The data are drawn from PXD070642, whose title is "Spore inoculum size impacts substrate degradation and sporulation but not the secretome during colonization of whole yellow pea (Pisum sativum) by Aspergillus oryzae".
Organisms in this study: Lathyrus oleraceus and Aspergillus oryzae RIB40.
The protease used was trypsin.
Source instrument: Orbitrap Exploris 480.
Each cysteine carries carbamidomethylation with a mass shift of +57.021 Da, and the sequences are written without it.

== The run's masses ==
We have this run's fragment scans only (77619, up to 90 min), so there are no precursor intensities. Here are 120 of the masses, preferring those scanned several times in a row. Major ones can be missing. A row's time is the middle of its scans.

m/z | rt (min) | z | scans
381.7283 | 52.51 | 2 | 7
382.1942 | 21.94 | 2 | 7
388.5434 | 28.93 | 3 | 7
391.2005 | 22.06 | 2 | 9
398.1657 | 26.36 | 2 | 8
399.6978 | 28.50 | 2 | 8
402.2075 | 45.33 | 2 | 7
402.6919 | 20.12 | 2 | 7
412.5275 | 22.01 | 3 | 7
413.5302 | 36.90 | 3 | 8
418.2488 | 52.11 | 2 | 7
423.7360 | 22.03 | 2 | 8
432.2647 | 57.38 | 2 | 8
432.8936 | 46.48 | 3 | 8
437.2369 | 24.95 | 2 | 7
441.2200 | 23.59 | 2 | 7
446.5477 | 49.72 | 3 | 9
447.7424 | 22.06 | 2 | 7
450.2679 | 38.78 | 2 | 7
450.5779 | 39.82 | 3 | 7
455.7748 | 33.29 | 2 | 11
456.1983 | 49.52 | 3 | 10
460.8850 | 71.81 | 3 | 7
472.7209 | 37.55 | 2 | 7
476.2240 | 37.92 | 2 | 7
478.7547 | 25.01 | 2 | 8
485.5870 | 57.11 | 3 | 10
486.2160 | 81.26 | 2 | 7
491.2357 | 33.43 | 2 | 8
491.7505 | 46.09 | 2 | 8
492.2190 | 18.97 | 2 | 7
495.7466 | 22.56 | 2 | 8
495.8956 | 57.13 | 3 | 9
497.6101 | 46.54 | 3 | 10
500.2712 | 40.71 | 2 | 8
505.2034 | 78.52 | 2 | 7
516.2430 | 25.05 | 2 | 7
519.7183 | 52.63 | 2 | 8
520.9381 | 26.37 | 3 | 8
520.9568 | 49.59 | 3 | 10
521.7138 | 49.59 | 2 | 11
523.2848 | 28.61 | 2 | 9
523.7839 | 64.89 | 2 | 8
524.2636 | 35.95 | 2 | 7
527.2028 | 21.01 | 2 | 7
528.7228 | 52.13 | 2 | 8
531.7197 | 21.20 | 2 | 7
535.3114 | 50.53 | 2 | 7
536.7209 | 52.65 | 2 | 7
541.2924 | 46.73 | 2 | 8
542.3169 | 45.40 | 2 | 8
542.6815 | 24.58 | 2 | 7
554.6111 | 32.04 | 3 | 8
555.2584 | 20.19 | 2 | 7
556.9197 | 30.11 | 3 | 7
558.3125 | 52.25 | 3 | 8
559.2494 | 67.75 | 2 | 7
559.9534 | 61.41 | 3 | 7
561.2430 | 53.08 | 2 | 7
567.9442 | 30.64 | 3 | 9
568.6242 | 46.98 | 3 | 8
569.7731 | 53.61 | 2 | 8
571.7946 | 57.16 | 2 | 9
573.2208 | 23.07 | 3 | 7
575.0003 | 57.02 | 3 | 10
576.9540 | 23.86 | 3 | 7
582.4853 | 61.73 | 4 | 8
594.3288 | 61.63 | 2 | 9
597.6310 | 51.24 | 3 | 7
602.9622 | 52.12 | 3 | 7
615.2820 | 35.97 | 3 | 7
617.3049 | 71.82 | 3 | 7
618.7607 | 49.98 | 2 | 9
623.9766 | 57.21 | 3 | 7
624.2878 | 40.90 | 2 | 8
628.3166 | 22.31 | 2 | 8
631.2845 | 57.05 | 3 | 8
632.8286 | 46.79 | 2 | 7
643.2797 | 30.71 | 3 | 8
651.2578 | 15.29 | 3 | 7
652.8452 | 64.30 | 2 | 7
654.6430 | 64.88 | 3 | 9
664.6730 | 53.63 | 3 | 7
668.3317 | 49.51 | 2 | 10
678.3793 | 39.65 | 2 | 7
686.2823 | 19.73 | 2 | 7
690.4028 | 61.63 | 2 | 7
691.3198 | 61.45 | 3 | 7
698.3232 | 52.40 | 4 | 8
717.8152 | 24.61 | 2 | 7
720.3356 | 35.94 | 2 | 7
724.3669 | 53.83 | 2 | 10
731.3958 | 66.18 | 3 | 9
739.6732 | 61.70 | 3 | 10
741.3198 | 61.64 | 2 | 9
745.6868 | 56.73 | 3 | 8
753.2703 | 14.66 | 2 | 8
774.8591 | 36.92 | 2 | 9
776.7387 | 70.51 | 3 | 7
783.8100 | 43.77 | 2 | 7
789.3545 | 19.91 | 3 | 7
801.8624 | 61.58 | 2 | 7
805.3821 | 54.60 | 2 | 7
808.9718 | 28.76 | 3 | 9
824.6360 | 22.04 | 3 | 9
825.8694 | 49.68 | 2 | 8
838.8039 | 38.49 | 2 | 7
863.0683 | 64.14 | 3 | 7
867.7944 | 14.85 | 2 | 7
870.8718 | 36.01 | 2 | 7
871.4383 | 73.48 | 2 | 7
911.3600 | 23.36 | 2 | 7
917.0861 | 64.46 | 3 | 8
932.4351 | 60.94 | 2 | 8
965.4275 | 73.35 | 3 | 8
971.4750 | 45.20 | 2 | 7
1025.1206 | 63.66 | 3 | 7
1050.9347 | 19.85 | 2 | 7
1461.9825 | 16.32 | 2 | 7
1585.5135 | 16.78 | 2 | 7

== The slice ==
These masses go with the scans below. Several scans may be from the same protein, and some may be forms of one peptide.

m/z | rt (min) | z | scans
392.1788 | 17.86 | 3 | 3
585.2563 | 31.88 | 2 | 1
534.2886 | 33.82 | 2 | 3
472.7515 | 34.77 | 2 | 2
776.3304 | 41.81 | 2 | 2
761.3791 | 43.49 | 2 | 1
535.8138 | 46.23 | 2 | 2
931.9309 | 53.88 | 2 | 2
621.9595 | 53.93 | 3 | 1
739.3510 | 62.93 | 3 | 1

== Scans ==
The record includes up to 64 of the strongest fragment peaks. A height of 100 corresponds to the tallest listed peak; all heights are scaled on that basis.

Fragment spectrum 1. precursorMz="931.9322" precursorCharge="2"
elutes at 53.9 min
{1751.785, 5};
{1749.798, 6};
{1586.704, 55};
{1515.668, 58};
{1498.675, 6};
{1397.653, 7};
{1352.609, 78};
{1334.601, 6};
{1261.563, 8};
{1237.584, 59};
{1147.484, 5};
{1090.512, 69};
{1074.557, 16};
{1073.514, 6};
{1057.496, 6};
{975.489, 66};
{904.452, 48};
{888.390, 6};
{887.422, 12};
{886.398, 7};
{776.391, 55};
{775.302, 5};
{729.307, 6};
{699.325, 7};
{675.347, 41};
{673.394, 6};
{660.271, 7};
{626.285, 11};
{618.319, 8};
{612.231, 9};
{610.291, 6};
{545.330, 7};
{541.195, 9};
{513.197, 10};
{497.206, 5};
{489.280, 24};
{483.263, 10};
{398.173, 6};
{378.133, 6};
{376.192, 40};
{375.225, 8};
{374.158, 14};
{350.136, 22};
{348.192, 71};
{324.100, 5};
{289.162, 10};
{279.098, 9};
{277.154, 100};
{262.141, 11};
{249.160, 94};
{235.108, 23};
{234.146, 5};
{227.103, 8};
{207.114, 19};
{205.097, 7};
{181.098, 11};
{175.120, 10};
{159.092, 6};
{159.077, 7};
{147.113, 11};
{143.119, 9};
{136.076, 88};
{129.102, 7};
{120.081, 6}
Assignments:
| m/z | ion |
|---|---|
| 175.120 | y1 |
| 289.162 | y2 |
| 376.192 | y3 |
| 489.280 | y4 |
| 618.319 | y5 |
| 675.347 | y6 |
| 776.391 | y7 |
| 904.452 | y8 |
| 975.489 | y9 |
| 1090.512 | y10 |
| 1237.584 | y11 |
| 1352.609 | y12 |
| 1515.668 | y13 |
| 1586.704 | y14 |
| 1749.798 | y15 |
| 277.154 | b2 |
| 348.192 | b3 |
| 626.285 | b5 |
| 888.390 | b7 |
| 887.422 | y8-NH3 |
| 610.291 | y11-H2O++ |
| 1334.601 | y12-H2O |
| 249.160 | a2 |
| 159.077 | TG internal |
| 207.114 | YA-CO internal |
| 235.108 | YA internal |
| 279.098 | YD internal |
| 350.136 | AYD internal |
| 378.133 | DFD internal |
| 398.173 | YAY internal |
| 497.206 | AYDF internal |
| 513.197 | YAYD internal |
| 541.195 | YDFD internal |
| 120.081 | Imm-F |
| 136.076 | Imm-Y |
First choice: IYAYDFDAQTGEISNR
Certainty: very strong, 99%
Source protein: DNA, SC023 (AO090023000696, Q2UGV4)

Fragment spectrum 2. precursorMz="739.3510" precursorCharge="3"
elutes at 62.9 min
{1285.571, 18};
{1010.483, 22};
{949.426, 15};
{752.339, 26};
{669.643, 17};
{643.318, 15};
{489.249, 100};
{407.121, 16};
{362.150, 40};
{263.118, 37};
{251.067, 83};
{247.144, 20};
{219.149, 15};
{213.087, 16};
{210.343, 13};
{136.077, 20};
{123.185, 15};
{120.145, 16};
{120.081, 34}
Assignments: nothing assigned
First choice: unidentified

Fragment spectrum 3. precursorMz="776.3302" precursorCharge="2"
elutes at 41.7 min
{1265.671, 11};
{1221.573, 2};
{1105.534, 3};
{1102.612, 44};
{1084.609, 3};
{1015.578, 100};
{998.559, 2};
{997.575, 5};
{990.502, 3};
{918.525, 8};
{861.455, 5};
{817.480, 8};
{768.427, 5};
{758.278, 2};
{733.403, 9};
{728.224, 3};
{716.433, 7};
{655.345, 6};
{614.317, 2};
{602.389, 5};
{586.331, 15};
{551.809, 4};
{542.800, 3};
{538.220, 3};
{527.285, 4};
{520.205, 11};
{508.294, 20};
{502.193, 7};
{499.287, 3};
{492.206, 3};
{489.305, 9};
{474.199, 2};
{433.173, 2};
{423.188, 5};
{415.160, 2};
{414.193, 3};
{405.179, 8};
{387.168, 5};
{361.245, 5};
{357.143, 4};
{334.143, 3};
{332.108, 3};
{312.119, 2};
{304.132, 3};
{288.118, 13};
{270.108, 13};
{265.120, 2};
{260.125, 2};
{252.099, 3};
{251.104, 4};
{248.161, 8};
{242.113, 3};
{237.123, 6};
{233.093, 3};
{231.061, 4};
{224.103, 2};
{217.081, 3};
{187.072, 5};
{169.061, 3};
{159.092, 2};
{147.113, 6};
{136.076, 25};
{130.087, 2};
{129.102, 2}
Assignments:
| m/z | ion |
|---|---|
| 586.331 | y5 |
| 733.403 | y6 |
| 861.455 | y7 |
| 990.502 | y8 |
| 1105.534 | y9 |
| 231.061 | b2 |
| 332.108 | b3 |
First choice: DDTDDEQFPNSIR
Certainty: strong, 90%
Source protein: DNA, SC023 (AO090023000696, Q2UGV4)
Probably mixed in: EGTYSPTTNIQITK [z=2] - y1 147.113, b2 187.072, y2 248.161, b3 288.118, y3 361.245, y4 489.305, y5 602.389, y6 716.433, y7 817.480, y8 918.525, y9 1015.578, y10 1102.612, y11 1265.671

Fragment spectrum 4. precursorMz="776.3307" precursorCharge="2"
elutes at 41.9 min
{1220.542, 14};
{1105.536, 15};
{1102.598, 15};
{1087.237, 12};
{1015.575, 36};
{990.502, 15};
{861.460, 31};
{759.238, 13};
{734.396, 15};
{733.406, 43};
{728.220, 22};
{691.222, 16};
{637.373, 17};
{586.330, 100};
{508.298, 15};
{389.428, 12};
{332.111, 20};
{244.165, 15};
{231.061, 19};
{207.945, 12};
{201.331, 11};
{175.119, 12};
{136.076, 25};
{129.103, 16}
The same precursor as scan 3 and at about the same time. Recurring here: that scan's b2, b3, y5, y6, y7, y8 and y9.
Assignments:
| m/z | ion |
|---|---|
| 175.119 | y1 |
| 586.330 | y5 |
| 733.406 | y6 |
| 861.460 | y7 |
| 990.502 | y8 |
| 1105.536 | y9 |
| 1220.542 | y10 |
| 231.061 | b2 |
| 332.111 | b3 |
First choice: DDTDDEQFPNSIR
Certainty: very strong, 99%
Source protein: DNA, SC023 (AO090023000696, Q2UGV4)

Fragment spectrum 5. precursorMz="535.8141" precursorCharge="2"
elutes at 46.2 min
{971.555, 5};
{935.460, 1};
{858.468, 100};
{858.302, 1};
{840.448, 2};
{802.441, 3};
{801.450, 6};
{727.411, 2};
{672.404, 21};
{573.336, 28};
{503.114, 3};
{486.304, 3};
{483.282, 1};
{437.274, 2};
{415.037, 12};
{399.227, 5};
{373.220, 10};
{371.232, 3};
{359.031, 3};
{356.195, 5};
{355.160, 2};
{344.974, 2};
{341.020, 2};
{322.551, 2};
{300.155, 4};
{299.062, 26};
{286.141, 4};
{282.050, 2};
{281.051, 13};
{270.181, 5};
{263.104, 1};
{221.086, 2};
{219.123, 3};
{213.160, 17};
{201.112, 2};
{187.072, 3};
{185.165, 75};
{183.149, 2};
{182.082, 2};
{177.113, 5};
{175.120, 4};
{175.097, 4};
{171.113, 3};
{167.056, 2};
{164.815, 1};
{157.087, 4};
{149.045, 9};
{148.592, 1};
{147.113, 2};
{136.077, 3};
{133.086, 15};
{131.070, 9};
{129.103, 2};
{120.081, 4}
Assignments:
| m/z | ion |
|---|---|
| 175.120 | y1 |
| 373.220 | y3 |
| 486.304 | y4 |
| 573.336 | y5 |
| 672.404 | y6 |
| 801.450 | y7 |
| 858.468 | y8 |
| 971.555 | y9 |
| 213.160 | b2 |
| 270.181 | b3 |
| 399.227 | b4 |
| 356.195 | y3-NH3 |
| 185.165 | a2 |
| 371.232 | a4 |
| 171.113 | IG internal |
| 187.072 | GE internal |
| 286.141 | GEV internal |
| 300.155 | IGE internal |
First choice: VIGEVSLPTR
Certainty: very strong, 99%
Source protein: DNA, SC023 (AO090023000696, Q2UGV4)

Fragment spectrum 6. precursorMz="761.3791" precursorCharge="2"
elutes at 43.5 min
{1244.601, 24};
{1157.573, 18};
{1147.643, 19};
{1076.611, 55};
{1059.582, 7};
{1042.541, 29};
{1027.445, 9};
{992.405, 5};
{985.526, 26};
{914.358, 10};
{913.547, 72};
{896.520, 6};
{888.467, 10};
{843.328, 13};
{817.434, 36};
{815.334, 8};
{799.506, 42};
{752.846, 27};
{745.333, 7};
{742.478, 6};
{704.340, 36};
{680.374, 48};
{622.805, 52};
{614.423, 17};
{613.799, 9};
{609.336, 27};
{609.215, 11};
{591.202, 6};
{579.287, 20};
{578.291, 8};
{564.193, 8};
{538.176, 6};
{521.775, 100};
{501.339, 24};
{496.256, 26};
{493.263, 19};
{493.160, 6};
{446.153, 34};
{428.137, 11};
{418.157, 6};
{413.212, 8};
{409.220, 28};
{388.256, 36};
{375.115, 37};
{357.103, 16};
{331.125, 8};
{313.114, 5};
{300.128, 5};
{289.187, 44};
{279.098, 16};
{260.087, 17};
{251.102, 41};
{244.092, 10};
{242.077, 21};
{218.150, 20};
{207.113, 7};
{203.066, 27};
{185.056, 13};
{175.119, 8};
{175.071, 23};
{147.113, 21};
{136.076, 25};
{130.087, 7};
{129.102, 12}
Assignments:
| m/z | ion |
|---|---|
| 147.113 | y1 |
| 218.150 | y2 |
| 289.187 | y3 |
| 388.256 | y4 |
| 501.339 | y5 |
| 614.423 | y6 |
| 742.478 | y7 |
| 799.506 | y8 |
| 913.547 | y9 |
| 1076.611 | y10 |
| 1147.643 | y11 |
| 203.066 | b2 |
| 260.087 | b3 |
| 375.115 | b4 |
| 446.153 | b5 |
| 609.215 | b6 |
| 129.102 | y1-H2O |
| 130.087 | y1-NH3 |
| 896.520 | y9-NH3 |
| 1059.582 | y10-NH3 |
| 185.056 | b2-H2O |
| 242.077 | b3-H2O |
| 357.103 | b4-H2O |
| 428.137 | b5-H2O |
| 591.202 | b6-H2O |
| 175.071 | a2 |
| 418.157 | a5 |
| 244.092 | GDA internal |
| 300.128 | NGQ internal |
| 331.125 | SGDA internal |
| 413.212 | NGQI internal |
| 136.076 | Imm-Y |
First choice: DSGDAYNGQIIVAAK
Certainty: very strong, 99%
Source protein: DNA, SC023 (AO090023000696, Q2UGV4)

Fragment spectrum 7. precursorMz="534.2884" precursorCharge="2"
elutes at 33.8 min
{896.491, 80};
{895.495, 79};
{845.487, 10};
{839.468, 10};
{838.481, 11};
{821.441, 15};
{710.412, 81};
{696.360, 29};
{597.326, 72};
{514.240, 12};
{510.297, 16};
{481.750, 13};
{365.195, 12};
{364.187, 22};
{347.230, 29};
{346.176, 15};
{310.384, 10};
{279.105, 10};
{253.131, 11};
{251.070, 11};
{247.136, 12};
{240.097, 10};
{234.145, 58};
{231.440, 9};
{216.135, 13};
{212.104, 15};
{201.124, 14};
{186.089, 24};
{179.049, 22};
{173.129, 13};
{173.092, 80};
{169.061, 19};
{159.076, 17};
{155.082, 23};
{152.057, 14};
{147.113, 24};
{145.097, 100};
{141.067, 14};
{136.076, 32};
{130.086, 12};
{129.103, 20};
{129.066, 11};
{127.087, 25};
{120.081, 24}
Assignments:
| m/z | ion |
|---|---|
| 147.113 | y1 |
| 234.145 | y2 |
| 347.230 | y3 |
| 510.297 | y4 |
| 597.326 | y5 |
| 710.412 | y6 |
| 895.495 | y8 |
| 173.092 | b2 |
| 129.103 | y1-H2O |
| 130.086 | y1-NH3 |
| 216.135 | y2-H2O |
| 821.441 | y7-NH3 |
| 155.082 | b2-H2O |
| 212.104 | b3-H2O |
| 145.097 | a2 |
| 141.067 | TG-H2O internal |
| 159.076 | TG internal |
| 173.129 | LS-CO internal |
| 186.089 | GQ internal |
| 201.124 | LS internal |
| 346.176 | LSY-H2O internal |
| 364.187 | LSY internal |
| 136.076 | Imm-Y |
| 896.491 | y8 isotope |
First choice: ATGQLSYISK
Certainty: very strong, 99%
Source protein: DNA, SC023 (AO090023000696, Q2UGV4)

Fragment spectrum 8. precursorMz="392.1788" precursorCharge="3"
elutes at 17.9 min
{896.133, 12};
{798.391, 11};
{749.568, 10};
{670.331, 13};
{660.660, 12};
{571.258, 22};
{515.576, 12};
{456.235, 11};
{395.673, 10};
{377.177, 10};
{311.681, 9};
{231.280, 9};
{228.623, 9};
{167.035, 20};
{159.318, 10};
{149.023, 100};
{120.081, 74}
Assignments:
| m/z | ion |
|---|---|
| 456.235 | y4 |
| 228.623 | y4++ |
| 571.258 | y5 |
| 670.331 | y6 |
| 798.391 | y8 |
| 120.081 | Imm-F |
First choice: FNDGAVDSHGR
Certainty: strong, 90%
Source protein: DNA, SC023 (AO090023000696, Q2UGV4)

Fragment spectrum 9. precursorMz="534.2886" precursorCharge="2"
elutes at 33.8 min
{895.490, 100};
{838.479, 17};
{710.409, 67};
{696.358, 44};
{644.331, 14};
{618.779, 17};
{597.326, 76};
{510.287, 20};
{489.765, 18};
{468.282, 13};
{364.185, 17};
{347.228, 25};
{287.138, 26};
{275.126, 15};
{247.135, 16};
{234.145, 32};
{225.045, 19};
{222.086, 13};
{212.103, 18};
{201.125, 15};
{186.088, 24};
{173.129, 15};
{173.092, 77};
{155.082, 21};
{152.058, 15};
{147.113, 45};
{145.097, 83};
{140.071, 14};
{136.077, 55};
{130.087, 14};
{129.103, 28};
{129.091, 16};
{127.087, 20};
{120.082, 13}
The same precursor as scan 7 and at about the same time. The peaks in common include scan 7's b2, y1, y2, y3, y5, y6 and y8.
Assignments:
| m/z | ion |
|---|---|
| 147.113 | y1 |
| 234.145 | y2 |
| 347.228 | y3 |
| 597.326 | y5 |
| 710.409 | y6 |
| 895.490 | y8 |
| 173.092 | b2 |
| 129.103 | y1-H2O |
| 130.087 | y1-NH3 |
| 489.765 | y9-H2O++ |
| 155.082 | b2-H2O |
| 212.103 | b3-H2O |
| 145.097 | a2 |
| 173.129 | LS-CO internal |
| 186.088 | GQ internal |
| 201.125 | LS internal |
| 287.138 | TGQ internal |
| 364.185 | LSY internal |
| 136.077 | Imm-Y |
First choice: ATGQLSYISK
Certainty: very strong, 99%
Source protein: DNA, SC023 (AO090023000696, Q2UGV4)

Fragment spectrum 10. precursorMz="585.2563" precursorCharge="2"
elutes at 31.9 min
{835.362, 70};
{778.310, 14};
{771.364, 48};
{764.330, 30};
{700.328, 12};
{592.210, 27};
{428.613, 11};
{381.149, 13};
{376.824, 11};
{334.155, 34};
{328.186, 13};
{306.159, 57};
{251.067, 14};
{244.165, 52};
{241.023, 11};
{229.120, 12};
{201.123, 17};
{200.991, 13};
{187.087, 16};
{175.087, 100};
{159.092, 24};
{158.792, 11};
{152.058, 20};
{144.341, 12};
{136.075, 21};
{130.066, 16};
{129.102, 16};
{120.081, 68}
Assignments:
| m/z | ion |
|---|---|
| 244.165 | y2 |
| 764.330 | y7 |
| 835.362 | y8 |
| 334.155 | b2 |
| 129.102 | y1-H2O |
| 700.328 | y7-CH4SO |
| 771.364 | y8-CH4SO |
| 306.159 | a2 |
| 120.081 | Imm-F |
| 159.092 | Imm-W |
First choice: FWAGSM[Oxidation]NDPK as its M+1 isotope
Certainty: weak, 60%
Also possible: none of these [weak, 40%]
Source protein: DNA, SC023 (AO090023000696, Q2UGV4), if the peptide is right

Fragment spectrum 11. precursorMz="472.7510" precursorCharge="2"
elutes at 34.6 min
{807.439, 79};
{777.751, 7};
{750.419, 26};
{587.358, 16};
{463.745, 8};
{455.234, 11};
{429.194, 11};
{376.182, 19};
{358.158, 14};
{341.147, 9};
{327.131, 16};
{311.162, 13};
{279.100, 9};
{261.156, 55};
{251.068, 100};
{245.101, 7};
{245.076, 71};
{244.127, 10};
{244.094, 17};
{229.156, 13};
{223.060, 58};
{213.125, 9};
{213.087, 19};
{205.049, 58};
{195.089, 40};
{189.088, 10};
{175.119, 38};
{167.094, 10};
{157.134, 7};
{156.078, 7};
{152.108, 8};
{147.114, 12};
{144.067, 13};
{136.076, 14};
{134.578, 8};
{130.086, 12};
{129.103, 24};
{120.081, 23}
Assignments:
| m/z | ion |
|---|---|
| 175.119 | y1 |
| 587.358 | y5 |
| 750.419 | y6 |
| 807.439 | y7 |
| 195.089 | b2 |
| 358.158 | b3 |
| 429.194 | b4 |
| 167.094 | a2 |
| 463.745 | parent-H2O++ |
| 136.076 | Imm-Y |
First choice: HGYALLDR
Certainty: very strong, 98%
Source protein: DNA, SC023 (AO090023000696, Q2UGV4)

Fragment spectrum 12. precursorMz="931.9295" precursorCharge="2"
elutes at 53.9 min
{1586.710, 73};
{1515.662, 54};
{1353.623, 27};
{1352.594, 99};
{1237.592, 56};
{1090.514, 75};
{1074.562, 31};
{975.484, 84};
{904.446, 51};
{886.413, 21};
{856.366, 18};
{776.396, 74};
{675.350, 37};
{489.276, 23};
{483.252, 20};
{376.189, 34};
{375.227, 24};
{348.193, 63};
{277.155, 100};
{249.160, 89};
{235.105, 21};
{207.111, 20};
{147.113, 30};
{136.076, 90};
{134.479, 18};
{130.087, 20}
Same precursor as scan 1 and at about the same time. Shared peaks include scan 1's y7, y8, y9, y10, y11, y12, y13 and y14.
Assignments:
| m/z | ion |
|---|---|
| 376.189 | y3 |
| 489.276 | y4 |
| 675.350 | y6 |
| 776.396 | y7 |
| 904.446 | y8 |
| 975.484 | y9 |
| 1090.514 | y10 |
| 1237.592 | y11 |
| 1352.594 | y12 |
| 1515.662 | y13 |
| 1586.710 | y14 |
| 277.155 | b2 |
| 348.193 | b3 |
| 249.160 | a2 |
| 136.076 | Imm-Y |
First choice: IYAYDFDAQTGEISNR
Certainty: very strong, 99%
Source protein: DNA, SC023 (AO090023000696, Q2UGV4)

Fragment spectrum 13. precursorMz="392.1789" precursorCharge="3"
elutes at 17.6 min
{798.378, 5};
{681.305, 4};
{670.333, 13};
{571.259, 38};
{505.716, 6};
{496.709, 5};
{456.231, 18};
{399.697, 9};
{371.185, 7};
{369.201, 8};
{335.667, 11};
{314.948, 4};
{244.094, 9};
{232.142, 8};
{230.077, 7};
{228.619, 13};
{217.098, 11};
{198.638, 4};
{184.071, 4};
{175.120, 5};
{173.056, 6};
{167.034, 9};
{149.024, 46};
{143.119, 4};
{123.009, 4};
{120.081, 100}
The same precursor as scan 8 and at about the same time. Recurring here: that scan's y4, y4++, y5, y6 and y8.
Assignments:
| m/z | ion |
|---|---|
| 175.120 | y1 |
| 232.142 | y2 |
| 369.201 | y3 |
| 456.231 | y4 |
| 228.619 | y4++ |
| 571.259 | y5 |
| 670.333 | y6 |
| 335.667 | y6++ |
| 371.185 | y7++ |
| 798.378 | y8 |
| 399.697 | y8++ |
| 505.716 | y10-NH3++ |
| 173.056 | DG internal |
| 230.077 | ND internal |
| 244.094 | DGA internal |
| 120.081 | Imm-F |
First choice: FNDGAVDSHGR
Certainty: very strong, 99%
Source protein: DNA, SC023 (AO090023000696, Q2UGV4)

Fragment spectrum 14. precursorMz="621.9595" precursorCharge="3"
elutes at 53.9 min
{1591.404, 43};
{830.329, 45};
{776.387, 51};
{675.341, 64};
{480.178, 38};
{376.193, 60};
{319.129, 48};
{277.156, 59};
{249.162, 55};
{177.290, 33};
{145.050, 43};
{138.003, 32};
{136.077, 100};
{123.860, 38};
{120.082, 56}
Assignments:
| m/z | ion |
|---|---|
| 376.193 | y3 |
| 675.341 | y6 |
| 776.387 | y7 |
| 277.156 | b2 |
| 249.162 | a2 |
| 120.082 | Imm-F |
| 136.077 | Imm-Y |
First choice: IYAYDFDAQTGEISNR as its M+1 isotope
Certainty: strong, 90%
Source protein: DNA, SC023 (AO090023000696, Q2UGV4)

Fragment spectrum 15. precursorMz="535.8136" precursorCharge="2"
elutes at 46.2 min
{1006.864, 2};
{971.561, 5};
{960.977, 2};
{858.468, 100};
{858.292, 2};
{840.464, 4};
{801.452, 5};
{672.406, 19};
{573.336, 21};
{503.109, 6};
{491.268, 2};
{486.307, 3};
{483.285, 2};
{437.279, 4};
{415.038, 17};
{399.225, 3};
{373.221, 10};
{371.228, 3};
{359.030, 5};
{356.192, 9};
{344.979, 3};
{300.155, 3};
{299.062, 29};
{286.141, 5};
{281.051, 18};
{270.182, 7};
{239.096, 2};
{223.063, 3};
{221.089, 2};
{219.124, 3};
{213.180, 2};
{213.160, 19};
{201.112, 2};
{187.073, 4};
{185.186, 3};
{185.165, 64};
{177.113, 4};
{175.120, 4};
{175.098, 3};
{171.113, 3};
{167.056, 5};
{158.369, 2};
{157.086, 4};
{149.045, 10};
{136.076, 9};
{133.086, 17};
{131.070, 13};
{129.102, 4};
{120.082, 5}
Same precursor as scan 5 and at about the same time. Shared peaks include that scan's y1, y3, y4, y5, y6, y7, y8 and y9.
Assignments:
| m/z | ion |
|---|---|
| 175.120 | y1 |
| 373.221 | y3 |
| 486.307 | y4 |
| 573.336 | y5 |
| 672.406 | y6 |
| 801.452 | y7 |
| 858.468 | y8 |
| 971.561 | y9 |
| 213.160 | b2 |
| 270.182 | b3 |
| 399.225 | b4 |
| 356.192 | y3-NH3 |
| 840.464 | y8-H2O |
| 185.165 | a2 |
| 371.228 | a4 |
| 171.113 | IG internal |
| 187.073 | GE internal |
| 286.141 | GEV internal |
| 300.155 | IGE internal |
First choice: VIGEVSLPTR
Certainty: very strong, 99%
Source protein: DNA, SC023 (AO090023000696, Q2UGV4)

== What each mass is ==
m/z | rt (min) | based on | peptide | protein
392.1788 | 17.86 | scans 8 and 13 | FNDGAVDSHGR | DNA, SC023 (Q2UGV4)
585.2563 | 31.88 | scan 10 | FWAGSM[Oxidation]NDPK as its M+1 isotope (uncertain) | DNA, SC023 (Q2UGV4), if the peptide is right
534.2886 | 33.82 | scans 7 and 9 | ATGQLSYISK | DNA, SC023 (Q2UGV4)
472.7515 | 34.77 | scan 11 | HGYALLDR | DNA, SC023 (Q2UGV4)
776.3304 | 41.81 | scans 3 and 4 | DDTDDEQFPNSIR | DNA, SC023 (Q2UGV4)
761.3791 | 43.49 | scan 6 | DSGDAYNGQIIVAAK | DNA, SC023 (Q2UGV4)
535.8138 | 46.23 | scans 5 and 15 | VIGEVSLPTR | DNA, SC023 (Q2UGV4)
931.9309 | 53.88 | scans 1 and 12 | IYAYDFDAQTGEISNR | DNA, SC023 (Q2UGV4)
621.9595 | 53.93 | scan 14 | IYAYDFDAQTGEISNR as its M+1 isotope | DNA, SC023 (Q2UGV4)
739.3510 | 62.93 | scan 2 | no label | -

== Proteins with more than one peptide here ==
- Scans 1, 3, 4, 5, 6, 7, 8, 9, 11, 12, 13, 14 and 15: 7 peptides of DNA, SC023 (AO090023000696, Q2UGV4). These scans cover residues 72-104, 120-130, 191-206, 248-257 and 276-288 of its 312 residues. Scan 10 may belong here too.